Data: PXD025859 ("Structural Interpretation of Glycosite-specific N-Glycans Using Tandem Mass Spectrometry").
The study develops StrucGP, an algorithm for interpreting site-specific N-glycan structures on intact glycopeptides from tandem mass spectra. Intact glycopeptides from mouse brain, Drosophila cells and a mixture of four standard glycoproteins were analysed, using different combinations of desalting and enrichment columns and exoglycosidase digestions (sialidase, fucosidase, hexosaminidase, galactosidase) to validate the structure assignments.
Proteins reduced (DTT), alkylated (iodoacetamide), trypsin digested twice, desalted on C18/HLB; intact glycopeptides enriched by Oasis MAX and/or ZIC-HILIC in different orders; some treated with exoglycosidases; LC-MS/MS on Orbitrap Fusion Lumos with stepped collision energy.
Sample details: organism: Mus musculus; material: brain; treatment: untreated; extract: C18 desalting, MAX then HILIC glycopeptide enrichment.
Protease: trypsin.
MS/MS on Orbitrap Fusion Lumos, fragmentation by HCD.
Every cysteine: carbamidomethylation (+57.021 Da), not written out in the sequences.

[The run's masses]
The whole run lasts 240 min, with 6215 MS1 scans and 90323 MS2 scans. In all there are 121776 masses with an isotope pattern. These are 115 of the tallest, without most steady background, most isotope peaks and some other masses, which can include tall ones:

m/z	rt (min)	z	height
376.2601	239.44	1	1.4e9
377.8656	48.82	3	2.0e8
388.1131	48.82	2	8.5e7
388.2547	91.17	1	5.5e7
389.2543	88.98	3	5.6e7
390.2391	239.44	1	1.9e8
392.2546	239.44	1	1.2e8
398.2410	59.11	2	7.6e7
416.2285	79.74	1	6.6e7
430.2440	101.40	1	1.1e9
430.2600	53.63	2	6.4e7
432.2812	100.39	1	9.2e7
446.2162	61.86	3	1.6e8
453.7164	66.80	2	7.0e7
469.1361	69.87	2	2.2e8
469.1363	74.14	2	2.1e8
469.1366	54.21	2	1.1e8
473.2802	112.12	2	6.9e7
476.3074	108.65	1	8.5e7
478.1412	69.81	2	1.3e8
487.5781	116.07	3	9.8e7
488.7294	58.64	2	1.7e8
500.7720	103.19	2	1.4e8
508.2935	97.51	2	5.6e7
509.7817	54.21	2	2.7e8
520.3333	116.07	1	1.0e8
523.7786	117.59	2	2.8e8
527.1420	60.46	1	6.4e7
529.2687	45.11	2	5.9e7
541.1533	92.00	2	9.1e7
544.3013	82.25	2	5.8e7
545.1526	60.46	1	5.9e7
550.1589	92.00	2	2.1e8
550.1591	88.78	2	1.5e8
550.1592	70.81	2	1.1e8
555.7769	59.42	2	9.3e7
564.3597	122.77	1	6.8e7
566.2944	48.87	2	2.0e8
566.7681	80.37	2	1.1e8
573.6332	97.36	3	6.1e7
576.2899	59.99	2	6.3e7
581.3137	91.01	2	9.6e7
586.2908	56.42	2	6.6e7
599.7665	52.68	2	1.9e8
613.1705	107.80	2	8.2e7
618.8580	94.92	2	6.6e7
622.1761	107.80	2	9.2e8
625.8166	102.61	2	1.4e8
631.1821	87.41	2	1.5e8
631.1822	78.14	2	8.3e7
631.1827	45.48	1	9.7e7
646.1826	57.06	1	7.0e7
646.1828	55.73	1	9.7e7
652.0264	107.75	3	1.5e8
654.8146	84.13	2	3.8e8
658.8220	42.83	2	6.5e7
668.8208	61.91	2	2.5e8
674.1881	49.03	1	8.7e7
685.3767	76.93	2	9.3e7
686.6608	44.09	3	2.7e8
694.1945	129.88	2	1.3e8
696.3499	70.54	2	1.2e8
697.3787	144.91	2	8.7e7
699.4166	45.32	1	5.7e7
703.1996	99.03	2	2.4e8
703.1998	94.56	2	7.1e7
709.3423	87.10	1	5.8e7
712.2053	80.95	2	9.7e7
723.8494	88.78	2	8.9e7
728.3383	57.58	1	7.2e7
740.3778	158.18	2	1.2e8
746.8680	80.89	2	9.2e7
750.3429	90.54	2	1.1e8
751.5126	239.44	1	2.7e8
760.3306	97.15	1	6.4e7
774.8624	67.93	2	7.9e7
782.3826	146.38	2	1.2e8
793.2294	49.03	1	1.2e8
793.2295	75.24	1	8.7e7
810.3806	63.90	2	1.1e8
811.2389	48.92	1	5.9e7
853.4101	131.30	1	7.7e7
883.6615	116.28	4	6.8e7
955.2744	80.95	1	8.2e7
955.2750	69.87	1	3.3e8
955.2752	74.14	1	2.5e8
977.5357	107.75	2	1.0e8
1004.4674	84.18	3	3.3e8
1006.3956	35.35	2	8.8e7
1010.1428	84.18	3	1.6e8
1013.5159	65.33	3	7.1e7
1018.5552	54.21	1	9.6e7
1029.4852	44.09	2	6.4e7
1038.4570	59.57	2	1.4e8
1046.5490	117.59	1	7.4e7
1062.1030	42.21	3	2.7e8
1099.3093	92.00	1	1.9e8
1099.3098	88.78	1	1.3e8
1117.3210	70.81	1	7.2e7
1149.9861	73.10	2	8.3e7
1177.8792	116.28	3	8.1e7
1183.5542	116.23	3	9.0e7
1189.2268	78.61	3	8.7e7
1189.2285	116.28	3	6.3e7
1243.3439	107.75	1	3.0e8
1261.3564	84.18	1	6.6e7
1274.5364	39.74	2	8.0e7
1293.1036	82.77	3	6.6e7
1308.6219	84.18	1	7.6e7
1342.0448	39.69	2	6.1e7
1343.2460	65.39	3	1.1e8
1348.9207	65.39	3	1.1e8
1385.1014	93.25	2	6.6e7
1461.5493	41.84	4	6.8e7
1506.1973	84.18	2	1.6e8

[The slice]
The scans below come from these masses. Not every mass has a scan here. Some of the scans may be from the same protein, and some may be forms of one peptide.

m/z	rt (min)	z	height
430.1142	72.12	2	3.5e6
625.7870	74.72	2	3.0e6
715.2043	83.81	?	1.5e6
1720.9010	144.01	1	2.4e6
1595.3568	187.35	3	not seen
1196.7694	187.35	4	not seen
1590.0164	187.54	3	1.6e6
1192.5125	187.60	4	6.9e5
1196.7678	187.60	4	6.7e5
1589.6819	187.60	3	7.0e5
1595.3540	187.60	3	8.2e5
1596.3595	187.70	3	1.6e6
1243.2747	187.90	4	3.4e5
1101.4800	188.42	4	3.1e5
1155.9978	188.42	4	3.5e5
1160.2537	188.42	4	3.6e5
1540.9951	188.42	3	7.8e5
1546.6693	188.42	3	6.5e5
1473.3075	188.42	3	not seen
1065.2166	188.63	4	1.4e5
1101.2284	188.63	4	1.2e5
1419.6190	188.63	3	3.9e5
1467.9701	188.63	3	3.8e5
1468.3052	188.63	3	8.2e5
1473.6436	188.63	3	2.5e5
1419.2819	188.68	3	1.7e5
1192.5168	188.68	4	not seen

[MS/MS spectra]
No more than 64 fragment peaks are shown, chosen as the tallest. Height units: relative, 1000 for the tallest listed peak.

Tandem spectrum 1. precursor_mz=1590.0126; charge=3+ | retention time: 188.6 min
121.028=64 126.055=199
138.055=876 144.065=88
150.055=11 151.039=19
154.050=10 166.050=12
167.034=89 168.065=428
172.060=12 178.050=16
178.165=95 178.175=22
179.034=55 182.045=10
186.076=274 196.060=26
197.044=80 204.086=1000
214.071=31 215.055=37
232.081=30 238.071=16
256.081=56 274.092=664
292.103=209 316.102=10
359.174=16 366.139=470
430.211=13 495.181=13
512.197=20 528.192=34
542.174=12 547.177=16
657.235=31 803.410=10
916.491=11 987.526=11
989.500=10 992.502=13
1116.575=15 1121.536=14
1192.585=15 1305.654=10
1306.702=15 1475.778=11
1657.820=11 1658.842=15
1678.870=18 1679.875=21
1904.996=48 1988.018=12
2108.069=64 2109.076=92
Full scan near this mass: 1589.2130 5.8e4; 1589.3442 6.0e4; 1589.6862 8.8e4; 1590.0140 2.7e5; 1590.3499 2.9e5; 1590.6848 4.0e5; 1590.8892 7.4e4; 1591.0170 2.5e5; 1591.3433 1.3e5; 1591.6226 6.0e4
Potential peptides:
1. LMNAPLYLAEWQNITK carrying about 2862 Da of N-glycan of unsettled composition, taking the precursor as the M+1 isotope peak	0.90
From: Amino acid transporter heavy chain SLC3A2 (Slc3a2, P10852)
Peaks accounted for: 204.086 [oxonium HexNAc], 138.055 [oxonium HexNAc fragment], 274.092 [oxonium NeuAc-H2O], 366.139 [oxonium HexHexNAc], 168.065 [oxonium HexNAc-2H2O], 186.076 [oxonium HexNAc-H2O], 292.103 [oxonium NeuAc], 2109.076 [Y1 M+1], 144.065 [oxonium HexNAc fragment], 2108.069 [Y1], 1904.996 [Y0], 528.192 [oxonium Hex2HexNAc], 657.235 [oxonium HexHexNAcNeuAc], 512.197 [oxonium HexHexNAcFuc], 359.174 [b3], 1116.575 [b10], 430.211 [b4], 987.526 [b9], 1475.778 [y12], 1657.820 [b14], 916.491 [b8], 989.500 [y8], 803.410 [b7]

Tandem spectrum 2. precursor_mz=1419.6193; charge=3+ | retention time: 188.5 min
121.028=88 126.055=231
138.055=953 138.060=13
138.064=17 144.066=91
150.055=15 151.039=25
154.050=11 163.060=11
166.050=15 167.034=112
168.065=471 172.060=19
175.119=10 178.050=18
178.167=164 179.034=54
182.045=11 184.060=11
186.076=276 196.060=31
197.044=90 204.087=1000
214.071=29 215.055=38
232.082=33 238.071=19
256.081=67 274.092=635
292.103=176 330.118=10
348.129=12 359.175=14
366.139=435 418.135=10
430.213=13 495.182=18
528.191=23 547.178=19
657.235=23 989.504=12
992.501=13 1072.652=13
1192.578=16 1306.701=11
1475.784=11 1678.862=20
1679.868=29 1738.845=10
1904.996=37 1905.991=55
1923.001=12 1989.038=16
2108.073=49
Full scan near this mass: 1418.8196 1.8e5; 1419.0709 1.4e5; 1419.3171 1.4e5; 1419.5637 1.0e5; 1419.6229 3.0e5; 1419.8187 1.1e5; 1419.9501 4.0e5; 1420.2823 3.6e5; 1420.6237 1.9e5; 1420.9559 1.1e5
Potential peptides:
1. LMNAPLYLAEWQNITK with an N-glycan of about 2352 Da, composition not settled	0.90
From: Amino acid transporter heavy chain SLC3A2 (Slc3a2, P10852)
Peaks accounted for: 204.087 [oxonium HexNAc], 138.055 [oxonium HexNAc fragment], 274.092 [oxonium NeuAc-H2O], 168.065 [oxonium HexNAc-2H2O], 366.139 [oxonium HexHexNAc], 186.076 [oxonium HexNAc-H2O], 292.103 [oxonium NeuAc], 144.066 [oxonium HexNAc fragment], 1905.991 [Y0 M+1], 2108.073 [Y1], 1904.996 [Y0], 528.191 [oxonium Hex2HexNAc], 657.235 [oxonium HexHexNAcNeuAc], 359.175 [b3], 430.213 [b4], 989.504 [y8], 1475.784 [y12]

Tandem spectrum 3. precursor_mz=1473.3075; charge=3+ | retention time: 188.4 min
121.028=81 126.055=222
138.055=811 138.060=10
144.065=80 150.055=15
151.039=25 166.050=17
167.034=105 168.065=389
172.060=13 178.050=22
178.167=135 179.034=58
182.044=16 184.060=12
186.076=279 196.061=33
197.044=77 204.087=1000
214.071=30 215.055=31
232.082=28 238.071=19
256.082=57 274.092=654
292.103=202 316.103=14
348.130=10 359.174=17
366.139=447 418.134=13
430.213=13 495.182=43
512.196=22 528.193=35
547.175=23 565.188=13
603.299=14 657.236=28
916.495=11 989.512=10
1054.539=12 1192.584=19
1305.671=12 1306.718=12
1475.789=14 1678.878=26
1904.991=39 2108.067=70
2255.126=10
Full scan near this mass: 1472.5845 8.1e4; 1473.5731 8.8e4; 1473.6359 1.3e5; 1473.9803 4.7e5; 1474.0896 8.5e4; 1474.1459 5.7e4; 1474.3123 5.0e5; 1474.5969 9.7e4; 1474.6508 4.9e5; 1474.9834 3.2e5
Potential peptides:
1. LMNAPLYLAEWQN(+2512.88)ITK	0.90
From: Amino acid transporter heavy chain SLC3A2 (Slc3a2, P10852)
Peaks accounted for: 204.087 [oxonium HexNAc], 138.055 [oxonium HexNAc fragment], 274.092 [oxonium NeuAc-H2O], 366.139 [oxonium HexHexNAc], 168.065 [oxonium HexNAc-2H2O], 186.076 [oxonium HexNAc-H2O], 292.103 [oxonium NeuAc], 144.065 [oxonium HexNAc fragment], 2108.067 [Y1], 1904.991 [Y0], 528.193 [oxonium Hex2HexNAc], 657.236 [oxonium HexHexNAcNeuAc], 512.196 [oxonium HexHexNAcFuc], 359.174 [b3], 1475.789 [y12], 430.213 [b4], 1054.539 [Y1²⁺], 916.495 [b8], 989.512 [y8]

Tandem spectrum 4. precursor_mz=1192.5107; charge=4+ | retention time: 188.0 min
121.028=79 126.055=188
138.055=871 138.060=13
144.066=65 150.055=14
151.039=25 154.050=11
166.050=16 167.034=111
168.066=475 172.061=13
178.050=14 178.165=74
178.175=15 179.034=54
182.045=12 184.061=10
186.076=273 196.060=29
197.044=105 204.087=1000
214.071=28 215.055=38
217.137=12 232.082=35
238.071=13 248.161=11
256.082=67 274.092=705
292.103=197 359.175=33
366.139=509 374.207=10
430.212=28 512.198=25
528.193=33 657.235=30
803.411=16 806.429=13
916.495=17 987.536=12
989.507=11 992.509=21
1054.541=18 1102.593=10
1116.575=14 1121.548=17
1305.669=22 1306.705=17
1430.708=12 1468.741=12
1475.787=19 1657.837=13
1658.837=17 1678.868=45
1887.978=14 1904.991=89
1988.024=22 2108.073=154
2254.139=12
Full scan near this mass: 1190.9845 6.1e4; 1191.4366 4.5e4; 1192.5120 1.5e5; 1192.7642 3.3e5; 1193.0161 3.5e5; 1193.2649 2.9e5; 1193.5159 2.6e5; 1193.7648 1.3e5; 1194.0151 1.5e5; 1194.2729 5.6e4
Potential peptides:
1. LMNAPLYLAEWQNITK, glycosylated (about 2862 Da of glycan, composition uncertain)	0.90
From: Amino acid transporter heavy chain SLC3A2 (Slc3a2, P10852)
Peaks accounted for: 204.087 [oxonium HexNAc], 138.055 [oxonium HexNAc fragment], 274.092 [oxonium NeuAc-H2O], 366.139 [oxonium HexHexNAc], 168.066 [oxonium HexNAc-2H2O], 186.076 [oxonium HexNAc-H2O], 292.103 [oxonium NeuAc], 2108.073 [Y1], 1904.991 [Y0], 144.066 [oxonium HexNAc fragment], 528.193 [oxonium Hex2HexNAc], 359.175 [b3], 657.235 [oxonium HexHexNAcNeuAc], 430.212 [b4], 512.198 [oxonium HexHexNAcFuc], 1475.787 [y12], 1054.541 [Y1²⁺], 916.495 [b8], 1658.837 [b14 M+1], 803.411 [b7], 1116.575 [b10], 1657.837 [b14], 217.137 [a2], 987.536 [b9], 2254.139 [Y1+Fuc], 1430.708 [b12], 248.161 [y2], 989.507 [y8], 374.207 [internal-PLY], 1102.593 [y9]

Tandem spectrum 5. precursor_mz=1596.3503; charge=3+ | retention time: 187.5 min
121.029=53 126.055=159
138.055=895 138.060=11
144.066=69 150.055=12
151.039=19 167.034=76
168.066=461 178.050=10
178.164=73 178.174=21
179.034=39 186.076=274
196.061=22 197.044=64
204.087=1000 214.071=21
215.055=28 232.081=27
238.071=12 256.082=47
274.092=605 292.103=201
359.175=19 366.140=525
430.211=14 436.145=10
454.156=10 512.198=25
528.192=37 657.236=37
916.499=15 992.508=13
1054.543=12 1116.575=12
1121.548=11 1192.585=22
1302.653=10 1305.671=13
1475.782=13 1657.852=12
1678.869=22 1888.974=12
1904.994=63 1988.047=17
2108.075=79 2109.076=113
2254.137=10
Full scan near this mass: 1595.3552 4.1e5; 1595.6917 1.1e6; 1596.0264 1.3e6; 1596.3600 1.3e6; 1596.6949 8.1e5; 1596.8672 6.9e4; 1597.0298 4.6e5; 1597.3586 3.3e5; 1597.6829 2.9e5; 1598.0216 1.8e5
Potential peptides:
1. LMNAPLYLAEWQNITK with an N-glycan of about 2880 Da, composition not settled, taking the precursor as the M+2 isotope peak	0.90
From: Amino acid transporter heavy chain SLC3A2 (Slc3a2, P10852)
Peaks accounted for: 204.087 [oxonium HexNAc], 138.055 [oxonium HexNAc fragment], 366.140 [oxonium HexHexNAc], 168.066 [oxonium HexNAc-2H2O], 186.076 [oxonium HexNAc-H2O], 2109.076 [Y1 M+1], 2108.075 [Y1], 144.066 [oxonium HexNAc fragment], 1904.994 [Y0], 528.192 [oxonium Hex2HexNAc], 359.175 [b3], 916.499 [b8], 430.211 [b4], 1475.782 [y12], 1657.852 [b14], 1116.575 [b10], 1054.543 [Y1²⁺], 1302.653 [b11]

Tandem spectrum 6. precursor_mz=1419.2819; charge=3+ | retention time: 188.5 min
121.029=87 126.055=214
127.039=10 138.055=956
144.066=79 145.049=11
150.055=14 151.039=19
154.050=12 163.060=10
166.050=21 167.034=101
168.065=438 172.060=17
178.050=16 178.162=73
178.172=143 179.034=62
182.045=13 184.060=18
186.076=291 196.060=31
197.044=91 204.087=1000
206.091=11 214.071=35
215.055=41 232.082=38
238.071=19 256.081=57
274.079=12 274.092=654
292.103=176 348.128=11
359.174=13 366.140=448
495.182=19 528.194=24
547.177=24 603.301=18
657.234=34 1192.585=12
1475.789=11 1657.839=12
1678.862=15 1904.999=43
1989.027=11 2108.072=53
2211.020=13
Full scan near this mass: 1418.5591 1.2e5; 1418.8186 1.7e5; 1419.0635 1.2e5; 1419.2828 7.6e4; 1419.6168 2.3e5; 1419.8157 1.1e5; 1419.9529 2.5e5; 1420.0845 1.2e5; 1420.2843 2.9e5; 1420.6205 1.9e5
Potential peptides:
1. LMNAPLYLAEWQNITK with an N-glycan of about 2351 Da, composition not settled	0.90
From: Amino acid transporter heavy chain SLC3A2 (Slc3a2, P10852)
Peaks accounted for: 204.087 [oxonium HexNAc], 138.055 [oxonium HexNAc fragment], 366.140 [oxonium HexHexNAc], 168.065 [oxonium HexNAc-2H2O], 186.076 [oxonium HexNAc-H2O], 144.066 [oxonium HexNAc fragment], 2108.072 [Y1], 1904.999 [Y0], 528.194 [oxonium Hex2HexNAc], 359.174 [b3], 1657.839 [b14], 1475.789 [y12]

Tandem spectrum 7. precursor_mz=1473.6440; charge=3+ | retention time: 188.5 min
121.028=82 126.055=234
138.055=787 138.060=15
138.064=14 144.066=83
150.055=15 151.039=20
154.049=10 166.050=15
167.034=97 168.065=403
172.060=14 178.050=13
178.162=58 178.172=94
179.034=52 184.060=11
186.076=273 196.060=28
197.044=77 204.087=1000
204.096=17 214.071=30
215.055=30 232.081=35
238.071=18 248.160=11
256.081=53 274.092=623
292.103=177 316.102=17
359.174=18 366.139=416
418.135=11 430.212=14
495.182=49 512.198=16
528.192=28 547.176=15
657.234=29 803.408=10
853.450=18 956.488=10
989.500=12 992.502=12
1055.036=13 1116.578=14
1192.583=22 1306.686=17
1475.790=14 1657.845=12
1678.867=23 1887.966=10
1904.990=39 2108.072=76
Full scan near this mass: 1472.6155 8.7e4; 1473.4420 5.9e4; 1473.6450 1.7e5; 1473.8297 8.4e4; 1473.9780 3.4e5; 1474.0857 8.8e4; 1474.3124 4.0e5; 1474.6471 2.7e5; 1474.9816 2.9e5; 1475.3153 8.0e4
Potential peptides:
1. LMNAPLYLAEWQNITK carrying about 2514 Da of N-glycan of unsettled composition	0.90
From: Amino acid transporter heavy chain SLC3A2 (Slc3a2, P10852)
Peaks accounted for: 204.087 [oxonium HexNAc], 138.055 [oxonium HexNAc fragment], 274.092 [oxonium NeuAc-H2O], 366.139 [oxonium HexHexNAc], 168.065 [oxonium HexNAc-2H2O], 186.076 [oxonium HexNAc-H2O], 292.103 [oxonium NeuAc], 144.066 [oxonium HexNAc fragment], 2108.072 [Y1], 1904.990 [Y0], 657.234 [oxonium HexHexNAcNeuAc], 528.192 [oxonium Hex2HexNAc], 359.174 [b3], 512.198 [oxonium HexHexNAcFuc], 1475.790 [y12], 430.212 [b4], 1116.578 [b10], 1657.845 [b14], 989.500 [y8], 248.160 [y2], 803.408 [b7]

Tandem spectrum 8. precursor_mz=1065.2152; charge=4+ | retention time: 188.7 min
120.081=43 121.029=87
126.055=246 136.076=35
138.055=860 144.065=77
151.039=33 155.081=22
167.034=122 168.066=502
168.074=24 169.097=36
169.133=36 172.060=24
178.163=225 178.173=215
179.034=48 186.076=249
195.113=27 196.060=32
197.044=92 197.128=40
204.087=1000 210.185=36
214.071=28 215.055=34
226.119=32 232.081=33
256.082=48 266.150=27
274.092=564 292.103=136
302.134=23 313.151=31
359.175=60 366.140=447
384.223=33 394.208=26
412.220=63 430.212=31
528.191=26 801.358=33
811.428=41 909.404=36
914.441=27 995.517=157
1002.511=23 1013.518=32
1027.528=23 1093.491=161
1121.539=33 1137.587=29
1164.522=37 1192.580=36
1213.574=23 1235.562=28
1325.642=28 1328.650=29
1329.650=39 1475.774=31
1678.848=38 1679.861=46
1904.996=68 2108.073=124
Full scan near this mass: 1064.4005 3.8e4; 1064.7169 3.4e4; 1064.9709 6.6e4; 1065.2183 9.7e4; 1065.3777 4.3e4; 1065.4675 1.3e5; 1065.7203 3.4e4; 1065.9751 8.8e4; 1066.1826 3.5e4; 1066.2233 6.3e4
Potential peptides: no peptide assigned

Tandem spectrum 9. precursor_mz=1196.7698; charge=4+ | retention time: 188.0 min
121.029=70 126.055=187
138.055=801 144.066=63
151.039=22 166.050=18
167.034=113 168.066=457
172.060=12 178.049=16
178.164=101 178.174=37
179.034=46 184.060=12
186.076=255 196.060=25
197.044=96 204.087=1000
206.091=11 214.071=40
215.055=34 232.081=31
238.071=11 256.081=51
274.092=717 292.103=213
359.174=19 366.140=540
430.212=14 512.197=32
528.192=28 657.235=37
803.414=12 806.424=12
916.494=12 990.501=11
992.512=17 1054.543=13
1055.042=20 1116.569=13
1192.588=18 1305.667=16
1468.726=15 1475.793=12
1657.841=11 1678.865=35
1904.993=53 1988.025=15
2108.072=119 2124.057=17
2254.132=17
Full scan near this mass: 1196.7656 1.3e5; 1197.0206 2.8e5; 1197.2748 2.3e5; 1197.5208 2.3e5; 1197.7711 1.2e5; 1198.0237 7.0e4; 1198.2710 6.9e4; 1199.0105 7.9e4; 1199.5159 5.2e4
Potential peptides:
1. LMNAPLYLAEWQNITK with an N-glycan of about 2879 Da, composition not settled	0.90
From: Amino acid transporter heavy chain SLC3A2 (Slc3a2, P10852)
Peaks accounted for: 204.087 [oxonium HexNAc], 138.055 [oxonium HexNAc fragment], 274.092 [oxonium NeuAc-H2O], 366.140 [oxonium HexHexNAc], 168.066 [oxonium HexNAc-2H2O], 186.076 [oxonium HexNAc-H2O], 292.103 [oxonium NeuAc], 2108.072 [Y1], 144.066 [oxonium HexNAc fragment], 1904.993 [Y0], 657.235 [oxonium HexHexNAcNeuAc], 512.197 [oxonium HexHexNAcFuc], 528.192 [oxonium Hex2HexNAc], 1055.042 [Y1²⁺ M+1], 359.174 [b3], 2254.132 [Y1+Fuc], 430.212 [b4], 1054.543 [Y1²⁺], 1116.569 [b10], 1475.793 [y12], 916.494 [b8], 803.414 [b7], 1657.841 [b14]

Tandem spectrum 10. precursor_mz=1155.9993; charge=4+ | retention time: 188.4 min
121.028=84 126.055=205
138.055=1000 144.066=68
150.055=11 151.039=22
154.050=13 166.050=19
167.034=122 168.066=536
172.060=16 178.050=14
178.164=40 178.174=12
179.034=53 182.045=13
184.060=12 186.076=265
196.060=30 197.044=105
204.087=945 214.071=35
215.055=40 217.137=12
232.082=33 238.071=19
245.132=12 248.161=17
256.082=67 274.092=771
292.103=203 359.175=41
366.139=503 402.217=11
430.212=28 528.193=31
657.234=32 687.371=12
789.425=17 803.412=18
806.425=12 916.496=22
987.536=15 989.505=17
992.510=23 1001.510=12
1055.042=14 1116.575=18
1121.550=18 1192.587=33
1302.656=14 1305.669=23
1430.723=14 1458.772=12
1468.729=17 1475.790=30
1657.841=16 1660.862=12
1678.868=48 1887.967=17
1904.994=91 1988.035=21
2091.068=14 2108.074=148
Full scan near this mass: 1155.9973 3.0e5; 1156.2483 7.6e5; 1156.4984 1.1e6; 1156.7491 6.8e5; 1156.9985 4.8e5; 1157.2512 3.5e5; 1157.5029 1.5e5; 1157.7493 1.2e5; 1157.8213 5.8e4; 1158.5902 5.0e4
Potential peptides:
1. LMNAPLYLAEWQNITK carrying about 2716 Da of N-glycan of unsettled composition	0.90
From: Amino acid transporter heavy chain SLC3A2 (Slc3a2, P10852)
Peaks accounted for: 138.055 [oxonium HexNAc fragment], 204.087 [oxonium HexNAc], 274.092 [oxonium NeuAc-H2O], 168.066 [oxonium HexNAc-2H2O], 366.139 [oxonium HexHexNAc], 186.076 [oxonium HexNAc-H2O], 292.103 [oxonium NeuAc], 2108.074 [Y1], 1904.994 [Y0], 144.066 [oxonium HexNAc fragment], 359.175 [b3], 657.234 [oxonium HexHexNAcNeuAc], 528.193 [oxonium Hex2HexNAc], 1475.790 [y12], 430.212 [b4], 916.496 [b8], 803.412 [b7], 1116.575 [b10], 989.505 [y8], 789.425 [y6], 248.161 [y2], 1657.841 [b14], 987.536 [b9], 1430.723 [b12], 1302.656 [b11], 217.137 [a2], 687.371 [internal-PLYLAE], 1660.862 [y14], 245.132 [b2], 1458.772 [y12-NH3], 402.217 [a4]

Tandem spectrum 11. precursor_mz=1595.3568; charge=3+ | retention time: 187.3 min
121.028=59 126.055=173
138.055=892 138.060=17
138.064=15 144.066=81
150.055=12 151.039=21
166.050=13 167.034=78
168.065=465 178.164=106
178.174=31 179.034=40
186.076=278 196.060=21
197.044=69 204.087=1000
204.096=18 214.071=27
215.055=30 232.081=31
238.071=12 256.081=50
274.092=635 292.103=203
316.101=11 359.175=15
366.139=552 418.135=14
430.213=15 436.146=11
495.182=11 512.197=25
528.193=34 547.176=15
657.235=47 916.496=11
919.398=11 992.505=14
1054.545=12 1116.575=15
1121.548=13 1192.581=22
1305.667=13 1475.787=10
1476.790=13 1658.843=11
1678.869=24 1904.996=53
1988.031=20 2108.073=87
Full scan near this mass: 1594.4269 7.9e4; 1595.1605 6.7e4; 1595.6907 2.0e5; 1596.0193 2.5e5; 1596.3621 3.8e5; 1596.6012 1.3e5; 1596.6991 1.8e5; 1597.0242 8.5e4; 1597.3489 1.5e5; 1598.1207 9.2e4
Potential peptides:
1. LMNAPLYLAEWQNITK plus an N-glycan near 2879 Da; its composition is open	0.90
From: Amino acid transporter heavy chain SLC3A2 (Slc3a2, P10852)
Peaks accounted for: 204.087 [oxonium HexNAc], 138.055 [oxonium HexNAc fragment], 274.092 [oxonium NeuAc-H2O], 366.139 [oxonium HexHexNAc], 168.065 [oxonium HexNAc-2H2O], 186.076 [oxonium HexNAc-H2O], 292.103 [oxonium NeuAc], 2108.073 [Y1], 144.066 [oxonium HexNAc fragment], 1904.996 [Y0], 657.235 [oxonium HexHexNAcNeuAc], 528.193 [oxonium Hex2HexNAc], 512.197 [oxonium HexHexNAcFuc], 359.175 [b3], 430.213 [b4], 1116.575 [b10], 1476.790 [y12 M+1], 1054.545 [Y1²⁺], 916.496 [b8], 1475.787 [y12]

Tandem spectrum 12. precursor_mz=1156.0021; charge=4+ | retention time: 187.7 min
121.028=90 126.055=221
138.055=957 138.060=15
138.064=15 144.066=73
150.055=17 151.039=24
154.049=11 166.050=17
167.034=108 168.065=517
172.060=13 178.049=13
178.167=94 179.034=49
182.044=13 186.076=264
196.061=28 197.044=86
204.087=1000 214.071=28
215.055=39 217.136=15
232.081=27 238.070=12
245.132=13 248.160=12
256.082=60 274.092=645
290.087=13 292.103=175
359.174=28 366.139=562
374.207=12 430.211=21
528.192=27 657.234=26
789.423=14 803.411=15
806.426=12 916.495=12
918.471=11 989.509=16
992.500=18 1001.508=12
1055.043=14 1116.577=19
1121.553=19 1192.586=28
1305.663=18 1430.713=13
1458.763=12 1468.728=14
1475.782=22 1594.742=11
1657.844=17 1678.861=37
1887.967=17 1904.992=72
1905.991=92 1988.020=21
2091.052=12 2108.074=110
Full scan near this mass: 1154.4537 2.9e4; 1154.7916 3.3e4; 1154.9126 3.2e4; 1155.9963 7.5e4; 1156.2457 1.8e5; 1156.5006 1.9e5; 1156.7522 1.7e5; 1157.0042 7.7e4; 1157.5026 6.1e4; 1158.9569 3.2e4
Potential peptides:
1. LMNAPLYLAEWQNITK with an N-glycan of about 2716 Da, composition not settled	0.90
From: Amino acid transporter heavy chain SLC3A2 (Slc3a2, P10852)
Peaks accounted for: 204.087 [oxonium HexNAc], 138.055 [oxonium HexNAc fragment], 274.092 [oxonium NeuAc-H2O], 366.139 [oxonium HexHexNAc], 168.065 [oxonium HexNAc-2H2O], 186.076 [oxonium HexNAc-H2O], 292.103 [oxonium NeuAc], 2108.074 [Y1], 1905.991 [Y0 M+1], 144.066 [oxonium HexNAc fragment], 1904.992 [Y0], 359.174 [b3], 528.192 [oxonium Hex2HexNAc], 657.234 [oxonium HexHexNAcNeuAc], 1475.782 [y12], 430.211 [b4], 1116.577 [b10], 1657.844 [b14], 989.509 [y8], 217.136 [a2], 803.411 [b7], 789.423 [y6], 1430.713 [b12], 245.132 [b2], 916.495 [b8], 1458.763 [y12-NH3], 248.160 [y2], 374.207 [internal-PLY], 918.471 [y7]

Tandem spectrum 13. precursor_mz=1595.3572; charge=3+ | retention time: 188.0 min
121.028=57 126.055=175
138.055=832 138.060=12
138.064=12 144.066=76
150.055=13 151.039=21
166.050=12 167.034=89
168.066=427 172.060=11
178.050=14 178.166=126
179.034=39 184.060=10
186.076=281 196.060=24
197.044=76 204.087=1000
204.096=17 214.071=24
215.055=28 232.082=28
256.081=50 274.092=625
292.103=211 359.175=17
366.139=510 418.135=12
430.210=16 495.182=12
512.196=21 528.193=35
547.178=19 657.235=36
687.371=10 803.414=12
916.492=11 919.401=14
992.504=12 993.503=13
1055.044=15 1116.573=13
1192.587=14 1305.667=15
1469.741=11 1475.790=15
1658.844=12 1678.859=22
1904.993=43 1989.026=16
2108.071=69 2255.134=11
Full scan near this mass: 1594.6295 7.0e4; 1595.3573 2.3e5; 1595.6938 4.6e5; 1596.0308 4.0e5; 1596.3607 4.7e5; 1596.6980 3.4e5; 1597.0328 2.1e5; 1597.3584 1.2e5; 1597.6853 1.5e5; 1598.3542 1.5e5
Potential peptides:
1. LMNAPLYLAEWQNITK with an N-glycan of about 2879 Da, composition not settled	0.90
From: Amino acid transporter heavy chain SLC3A2 (Slc3a2, P10852)
Peaks accounted for: 204.087 [oxonium HexNAc], 138.055 [oxonium HexNAc fragment], 274.092 [oxonium NeuAc-H2O], 366.139 [oxonium HexHexNAc], 168.066 [oxonium HexNAc-2H2O], 186.076 [oxonium HexNAc-H2O], 292.103 [oxonium NeuAc], 144.066 [oxonium HexNAc fragment], 2108.071 [Y1], 1904.993 [Y0], 657.235 [oxonium HexHexNAcNeuAc], 528.193 [oxonium Hex2HexNAc], 512.196 [oxonium HexHexNAcFuc], 359.175 [b3], 430.210 [b4], 1475.790 [y12], 1116.573 [b10], 803.414 [b7], 916.492 [b8], 687.371 [internal-PLYLAE]

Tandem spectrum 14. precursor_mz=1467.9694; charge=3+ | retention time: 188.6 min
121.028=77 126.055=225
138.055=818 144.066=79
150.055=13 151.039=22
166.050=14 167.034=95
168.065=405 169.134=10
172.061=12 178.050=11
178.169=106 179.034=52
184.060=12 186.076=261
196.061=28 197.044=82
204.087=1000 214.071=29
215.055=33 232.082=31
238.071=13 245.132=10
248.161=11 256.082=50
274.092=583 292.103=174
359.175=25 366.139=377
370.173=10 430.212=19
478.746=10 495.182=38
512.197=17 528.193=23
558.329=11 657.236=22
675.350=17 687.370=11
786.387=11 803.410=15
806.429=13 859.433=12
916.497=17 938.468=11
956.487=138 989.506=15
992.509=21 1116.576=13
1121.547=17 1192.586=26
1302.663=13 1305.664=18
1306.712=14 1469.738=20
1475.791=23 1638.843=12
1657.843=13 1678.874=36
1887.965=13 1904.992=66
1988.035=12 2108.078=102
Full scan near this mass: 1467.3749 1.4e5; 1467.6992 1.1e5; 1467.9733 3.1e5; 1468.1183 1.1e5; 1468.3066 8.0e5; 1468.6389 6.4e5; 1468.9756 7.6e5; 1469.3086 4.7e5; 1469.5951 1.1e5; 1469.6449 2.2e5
Potential peptides:
1. LMNAPLYLAEWQNITK plus an N-glycan near 2497 Da; its composition is open	0.90
From: Amino acid transporter heavy chain SLC3A2 (Slc3a2, P10852)
Peaks accounted for: 204.087 [oxonium HexNAc], 138.055 [oxonium HexNAc fragment], 168.065 [oxonium HexNAc-2H2O], 366.139 [oxonium HexHexNAc], 186.076 [oxonium HexNAc-H2O], 2108.078 [Y1], 144.066 [oxonium HexNAc fragment], 1904.992 [Y0], 359.175 [b3], 1475.791 [y12], 528.193 [oxonium Hex2HexNAc], 430.212 [b4], 512.197 [oxonium HexHexNAcFuc], 916.497 [b8], 803.410 [b7], 989.506 [y8], 1302.663 [b11], 1116.576 [b10], 1657.843 [b14], 786.387 [b7-NH3], 687.370 [internal-PLYLAE], 248.161 [y2], 558.329 [internal-PLYLA], 245.132 [b2]

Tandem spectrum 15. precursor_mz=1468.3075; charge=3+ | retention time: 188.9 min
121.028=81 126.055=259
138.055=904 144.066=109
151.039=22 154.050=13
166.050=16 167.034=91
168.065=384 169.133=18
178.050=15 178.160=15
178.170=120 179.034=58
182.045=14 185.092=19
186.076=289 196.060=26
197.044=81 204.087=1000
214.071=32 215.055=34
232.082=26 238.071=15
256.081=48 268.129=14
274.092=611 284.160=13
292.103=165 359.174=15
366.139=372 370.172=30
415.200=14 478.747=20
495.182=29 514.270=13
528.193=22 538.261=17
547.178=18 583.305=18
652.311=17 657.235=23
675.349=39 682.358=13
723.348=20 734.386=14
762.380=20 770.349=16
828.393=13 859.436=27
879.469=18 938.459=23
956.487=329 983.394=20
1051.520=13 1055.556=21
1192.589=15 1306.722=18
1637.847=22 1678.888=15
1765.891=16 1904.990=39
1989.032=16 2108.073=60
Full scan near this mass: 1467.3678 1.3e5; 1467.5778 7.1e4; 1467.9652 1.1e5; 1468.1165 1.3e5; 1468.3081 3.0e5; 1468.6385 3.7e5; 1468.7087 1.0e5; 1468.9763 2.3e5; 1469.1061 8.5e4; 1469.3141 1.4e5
Potential peptides: no peptide assigned

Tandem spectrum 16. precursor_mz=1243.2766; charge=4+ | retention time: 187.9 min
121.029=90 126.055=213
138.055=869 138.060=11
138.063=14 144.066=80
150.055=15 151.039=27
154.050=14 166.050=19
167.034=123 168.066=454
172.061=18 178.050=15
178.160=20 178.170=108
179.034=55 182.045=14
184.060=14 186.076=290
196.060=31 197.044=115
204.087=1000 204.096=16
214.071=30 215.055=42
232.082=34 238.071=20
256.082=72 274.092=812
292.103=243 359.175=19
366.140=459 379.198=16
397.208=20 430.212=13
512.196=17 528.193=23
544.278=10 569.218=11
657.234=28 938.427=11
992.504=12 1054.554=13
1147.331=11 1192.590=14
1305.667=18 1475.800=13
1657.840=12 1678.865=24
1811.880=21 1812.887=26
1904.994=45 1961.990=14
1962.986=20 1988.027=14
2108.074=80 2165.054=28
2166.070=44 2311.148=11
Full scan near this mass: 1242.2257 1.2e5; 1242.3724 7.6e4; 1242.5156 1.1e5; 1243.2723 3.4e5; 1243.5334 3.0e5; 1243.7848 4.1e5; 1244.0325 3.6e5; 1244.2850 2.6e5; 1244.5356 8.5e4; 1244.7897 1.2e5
Potential peptides:
1. LMNAPLYLAEWQNITK carrying about 3065 Da of N-glycan of unsettled composition	0.90
From: Amino acid transporter heavy chain SLC3A2 (Slc3a2, P10852)
Peaks accounted for: 204.087 [oxonium HexNAc], 138.055 [oxonium HexNAc fragment], 274.092 [oxonium NeuAc-H2O], 366.140 [oxonium HexHexNAc], 168.066 [oxonium HexNAc-2H2O], 186.076 [oxonium HexNAc-H2O], 292.103 [oxonium NeuAc], 2108.074 [Y1], 144.066 [oxonium HexNAc fragment], 1904.994 [Y0], 657.234 [oxonium HexHexNAcNeuAc], 528.193 [oxonium Hex2HexNAc], 359.175 [b3], 512.196 [oxonium HexHexNAcFuc], 1475.800 [y12], 430.212 [b4], 1054.554 [Y1²⁺], 1657.840 [b14], 2311.148 [Y2]

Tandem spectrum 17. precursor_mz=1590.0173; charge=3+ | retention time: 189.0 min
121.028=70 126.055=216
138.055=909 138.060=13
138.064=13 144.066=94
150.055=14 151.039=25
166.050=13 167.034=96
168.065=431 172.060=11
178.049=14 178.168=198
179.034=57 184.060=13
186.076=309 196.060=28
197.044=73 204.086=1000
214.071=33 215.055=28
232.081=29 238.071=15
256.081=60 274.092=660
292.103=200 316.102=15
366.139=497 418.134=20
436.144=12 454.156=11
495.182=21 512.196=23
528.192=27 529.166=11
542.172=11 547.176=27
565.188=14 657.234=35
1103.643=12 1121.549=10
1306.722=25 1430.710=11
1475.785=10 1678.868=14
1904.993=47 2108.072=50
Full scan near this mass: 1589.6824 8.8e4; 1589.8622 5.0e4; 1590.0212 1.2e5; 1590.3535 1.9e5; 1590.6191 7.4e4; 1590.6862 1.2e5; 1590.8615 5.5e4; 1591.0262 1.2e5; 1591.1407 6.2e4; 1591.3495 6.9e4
Potential peptides: not identified

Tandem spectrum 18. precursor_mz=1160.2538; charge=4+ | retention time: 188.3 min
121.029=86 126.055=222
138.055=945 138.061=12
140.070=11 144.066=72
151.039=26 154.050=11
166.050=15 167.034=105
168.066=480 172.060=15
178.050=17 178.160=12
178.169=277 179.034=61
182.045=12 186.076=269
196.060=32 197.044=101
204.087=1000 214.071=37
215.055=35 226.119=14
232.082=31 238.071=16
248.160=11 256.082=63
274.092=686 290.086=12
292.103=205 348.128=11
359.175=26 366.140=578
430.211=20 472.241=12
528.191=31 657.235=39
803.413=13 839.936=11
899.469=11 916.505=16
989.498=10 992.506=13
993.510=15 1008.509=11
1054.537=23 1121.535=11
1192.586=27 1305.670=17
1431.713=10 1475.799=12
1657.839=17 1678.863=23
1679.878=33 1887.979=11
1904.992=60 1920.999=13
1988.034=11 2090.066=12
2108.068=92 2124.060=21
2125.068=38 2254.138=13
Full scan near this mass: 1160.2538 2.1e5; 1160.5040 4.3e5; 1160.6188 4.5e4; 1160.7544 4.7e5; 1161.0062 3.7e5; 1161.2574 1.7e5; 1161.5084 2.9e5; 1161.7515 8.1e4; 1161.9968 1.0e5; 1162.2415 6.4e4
Potential peptides:
1. LMNAPLYLAEWQNITK plus an N-glycan near 2733 Da; its composition is open	0.90
From: Amino acid transporter heavy chain SLC3A2 (Slc3a2, P10852)
Peaks accounted for: 204.087 [oxonium HexNAc], 138.055 [oxonium HexNAc fragment], 274.092 [oxonium NeuAc-H2O], 366.140 [oxonium HexHexNAc], 168.066 [oxonium HexNAc-2H2O], 186.076 [oxonium HexNAc-H2O], 292.103 [oxonium NeuAc], 2108.068 [Y1], 144.066 [oxonium HexNAc fragment], 1904.992 [Y0], 657.235 [oxonium HexHexNAcNeuAc], 528.191 [oxonium Hex2HexNAc], 359.175 [b3], 1054.537 [Y1²⁺], 430.211 [b4], 1657.839 [b14], 803.413 [b7], 2254.138 [Y1+Fuc], 1475.799 [y12], 899.469 [b8-NH3], 248.160 [y2], 989.498 [y8]

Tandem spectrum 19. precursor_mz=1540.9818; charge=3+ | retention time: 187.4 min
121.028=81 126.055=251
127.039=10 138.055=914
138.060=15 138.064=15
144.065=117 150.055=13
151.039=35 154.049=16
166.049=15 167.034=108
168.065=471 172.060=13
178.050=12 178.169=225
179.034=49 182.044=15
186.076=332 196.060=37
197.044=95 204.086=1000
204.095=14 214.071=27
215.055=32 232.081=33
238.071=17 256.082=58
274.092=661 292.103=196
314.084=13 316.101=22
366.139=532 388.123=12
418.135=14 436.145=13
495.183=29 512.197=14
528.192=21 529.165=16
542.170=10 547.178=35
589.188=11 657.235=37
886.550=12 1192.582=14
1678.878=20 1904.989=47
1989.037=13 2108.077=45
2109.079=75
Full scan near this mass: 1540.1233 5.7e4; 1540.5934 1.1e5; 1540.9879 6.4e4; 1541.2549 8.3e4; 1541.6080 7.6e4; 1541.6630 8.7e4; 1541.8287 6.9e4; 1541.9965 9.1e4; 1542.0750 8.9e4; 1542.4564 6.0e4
Potential peptides: unknown

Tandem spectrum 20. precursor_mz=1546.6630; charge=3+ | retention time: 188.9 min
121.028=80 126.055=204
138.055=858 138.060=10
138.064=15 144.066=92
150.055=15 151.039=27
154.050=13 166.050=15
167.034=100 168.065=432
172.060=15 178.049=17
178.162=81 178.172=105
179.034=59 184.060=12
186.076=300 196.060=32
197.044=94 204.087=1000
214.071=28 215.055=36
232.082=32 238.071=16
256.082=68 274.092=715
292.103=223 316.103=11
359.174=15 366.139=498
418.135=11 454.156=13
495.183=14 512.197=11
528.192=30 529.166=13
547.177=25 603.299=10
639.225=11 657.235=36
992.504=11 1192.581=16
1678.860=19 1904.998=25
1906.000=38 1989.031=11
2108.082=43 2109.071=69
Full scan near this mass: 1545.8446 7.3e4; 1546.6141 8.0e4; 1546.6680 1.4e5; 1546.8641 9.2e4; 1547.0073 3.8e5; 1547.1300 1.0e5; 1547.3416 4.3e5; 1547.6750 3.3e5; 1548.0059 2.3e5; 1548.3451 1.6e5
Potential peptides: unassigned

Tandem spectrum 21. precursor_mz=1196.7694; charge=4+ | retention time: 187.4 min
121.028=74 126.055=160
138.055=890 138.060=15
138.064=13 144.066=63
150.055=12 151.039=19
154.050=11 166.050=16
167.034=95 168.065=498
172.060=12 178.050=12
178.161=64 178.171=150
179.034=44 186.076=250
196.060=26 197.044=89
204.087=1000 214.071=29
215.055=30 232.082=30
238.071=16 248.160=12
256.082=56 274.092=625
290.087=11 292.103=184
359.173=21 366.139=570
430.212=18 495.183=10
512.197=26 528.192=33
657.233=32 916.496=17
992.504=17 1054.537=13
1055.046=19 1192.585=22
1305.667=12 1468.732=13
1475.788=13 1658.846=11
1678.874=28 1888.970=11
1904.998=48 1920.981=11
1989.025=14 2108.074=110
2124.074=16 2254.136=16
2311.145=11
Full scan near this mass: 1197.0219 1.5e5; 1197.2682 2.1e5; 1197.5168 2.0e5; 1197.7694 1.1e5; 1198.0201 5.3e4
Potential peptides:
1. LMNAPLYLAEWQNITK carrying about 2879 Da of N-glycan of unsettled composition	0.90
From: Amino acid transporter heavy chain SLC3A2 (Slc3a2, P10852)
Peaks accounted for: 204.087 [oxonium HexNAc], 138.055 [oxonium HexNAc fragment], 274.092 [oxonium NeuAc-H2O], 366.139 [oxonium HexHexNAc], 168.065 [oxonium HexNAc-2H2O], 186.076 [oxonium HexNAc-H2O], 292.103 [oxonium NeuAc], 2108.074 [Y1], 144.066 [oxonium HexNAc fragment], 1904.998 [Y0], 528.192 [oxonium Hex2HexNAc], 657.233 [oxonium HexHexNAcNeuAc], 512.197 [oxonium HexHexNAcFuc], 359.173 [b3], 1055.046 [Y1²⁺ M+1], 430.212 [b4], 916.496 [b8], 2254.136 [Y1+Fuc], 1475.788 [y12], 1054.537 [Y1²⁺], 248.160 [y2], 2311.145 [Y2]

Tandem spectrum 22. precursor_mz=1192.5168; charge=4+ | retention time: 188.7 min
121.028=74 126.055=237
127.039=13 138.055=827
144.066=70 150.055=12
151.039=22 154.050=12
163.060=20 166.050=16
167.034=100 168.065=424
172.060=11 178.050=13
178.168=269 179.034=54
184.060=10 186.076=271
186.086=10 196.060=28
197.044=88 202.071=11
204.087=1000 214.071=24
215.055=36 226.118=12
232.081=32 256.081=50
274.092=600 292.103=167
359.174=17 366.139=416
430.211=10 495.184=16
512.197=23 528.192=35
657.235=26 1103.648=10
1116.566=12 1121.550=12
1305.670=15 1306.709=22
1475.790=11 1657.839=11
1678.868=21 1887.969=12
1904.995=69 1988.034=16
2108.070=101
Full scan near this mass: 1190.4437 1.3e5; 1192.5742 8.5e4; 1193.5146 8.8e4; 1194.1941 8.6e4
Potential peptides:
1. LMNAPLYLAEWQNITK carrying about 2862 Da of N-glycan of unsettled composition	0.90
From: Amino acid transporter heavy chain SLC3A2 (Slc3a2, P10852)
Peaks accounted for: 204.087 [oxonium HexNAc], 138.055 [oxonium HexNAc fragment], 274.092 [oxonium NeuAc-H2O], 168.065 [oxonium HexNAc-2H2O], 366.139 [oxonium HexHexNAc], 186.076 [oxonium HexNAc-H2O], 292.103 [oxonium NeuAc], 2108.070 [Y1], 144.066 [oxonium HexNAc fragment], 1904.995 [Y0], 528.192 [oxonium Hex2HexNAc], 657.235 [oxonium HexHexNAcNeuAc], 512.197 [oxonium HexHexNAcFuc], 359.174 [b3], 1116.566 [b10], 1657.839 [b14], 1475.790 [y12], 186.086 [internal-NA], 430.211 [b4]

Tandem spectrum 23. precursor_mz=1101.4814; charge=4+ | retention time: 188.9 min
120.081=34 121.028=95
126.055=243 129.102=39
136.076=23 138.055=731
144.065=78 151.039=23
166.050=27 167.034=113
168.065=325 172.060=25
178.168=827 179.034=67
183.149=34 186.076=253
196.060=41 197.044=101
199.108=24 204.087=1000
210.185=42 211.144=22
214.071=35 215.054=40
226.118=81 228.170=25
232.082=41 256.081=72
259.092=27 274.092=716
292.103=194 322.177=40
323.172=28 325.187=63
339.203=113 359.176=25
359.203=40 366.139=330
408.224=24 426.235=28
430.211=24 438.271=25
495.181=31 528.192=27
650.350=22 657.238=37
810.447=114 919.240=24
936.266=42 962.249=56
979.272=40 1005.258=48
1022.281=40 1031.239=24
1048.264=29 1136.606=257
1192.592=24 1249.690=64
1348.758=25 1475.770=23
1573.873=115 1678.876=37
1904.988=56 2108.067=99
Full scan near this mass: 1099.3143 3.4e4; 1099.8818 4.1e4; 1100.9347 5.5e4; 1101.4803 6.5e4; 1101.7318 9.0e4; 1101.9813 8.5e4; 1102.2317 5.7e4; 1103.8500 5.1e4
Potential peptides: none found

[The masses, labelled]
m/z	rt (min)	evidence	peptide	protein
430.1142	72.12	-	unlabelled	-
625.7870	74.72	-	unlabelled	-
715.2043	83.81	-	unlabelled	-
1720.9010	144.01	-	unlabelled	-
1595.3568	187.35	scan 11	LMNAPLYLAEWQNITK with an N-glycan of about 2879 Da, composition not settled	Slc3a2
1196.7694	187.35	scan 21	LMNAPLYLAEWQNITK with an N-glycan of about 2879 Da, composition not settled	Slc3a2
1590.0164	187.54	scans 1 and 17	LMNAPLYLAEWQNITK plus an N-glycan near 2862 Da; its composition is open, taking the precursor as the M+1 isotope peak	Slc3a2
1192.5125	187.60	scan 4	LMNAPLYLAEWQNITK with an N-glycan of about 2862 Da, composition not settled	Slc3a2
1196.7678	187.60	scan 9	LMNAPLYLAEWQNITK, glycosylated (about 2879 Da of glycan, composition uncertain)	Slc3a2
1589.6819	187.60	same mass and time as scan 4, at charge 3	LMNAPLYLAEWQNITK, glycosylated (about 2862 Da of glycan, composition uncertain)	Slc3a2
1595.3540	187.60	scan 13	LMNAPLYLAEWQNITK with an N-glycan of about 2879 Da, composition not settled	Slc3a2
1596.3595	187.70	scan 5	LMNAPLYLAEWQNITK plus an N-glycan near 2880 Da; its composition is open, taking the precursor as the M+2 isotope peak	Slc3a2
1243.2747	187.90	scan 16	LMNAPLYLAEWQNITK with an N-glycan of about 3065 Da, composition not settled	Slc3a2
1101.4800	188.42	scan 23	unlabelled	-
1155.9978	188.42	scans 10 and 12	LMNAPLYLAEWQNITK plus an N-glycan near 2716 Da; its composition is open	Slc3a2
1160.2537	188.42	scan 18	LMNAPLYLAEWQNITK plus an N-glycan near 2733 Da; its composition is open	Slc3a2
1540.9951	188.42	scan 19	unlabelled	-
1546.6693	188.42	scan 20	unlabelled	-
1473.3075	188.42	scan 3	LMNAPLYLAEWQN(+2512.88)ITK	Slc3a2
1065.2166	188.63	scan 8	unlabelled	-
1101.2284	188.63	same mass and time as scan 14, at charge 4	LMNAPLYLAEWQNITK carrying about 2497 Da of N-glycan of unsettled composition	Slc3a2
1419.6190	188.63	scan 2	LMNAPLYLAEWQNITK carrying about 2352 Da of N-glycan of unsettled composition	Slc3a2
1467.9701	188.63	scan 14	LMNAPLYLAEWQNITK plus an N-glycan near 2497 Da; its composition is open	Slc3a2
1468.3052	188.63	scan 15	unlabelled	-
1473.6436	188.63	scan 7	LMNAPLYLAEWQNITK plus an N-glycan near 2514 Da; its composition is open	Slc3a2
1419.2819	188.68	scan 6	LMNAPLYLAEWQNITK with an N-glycan of about 2351 Da, composition not settled	Slc3a2
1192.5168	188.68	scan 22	LMNAPLYLAEWQNITK, glycosylated (about 2862 Da of glycan, composition uncertain)	Slc3a2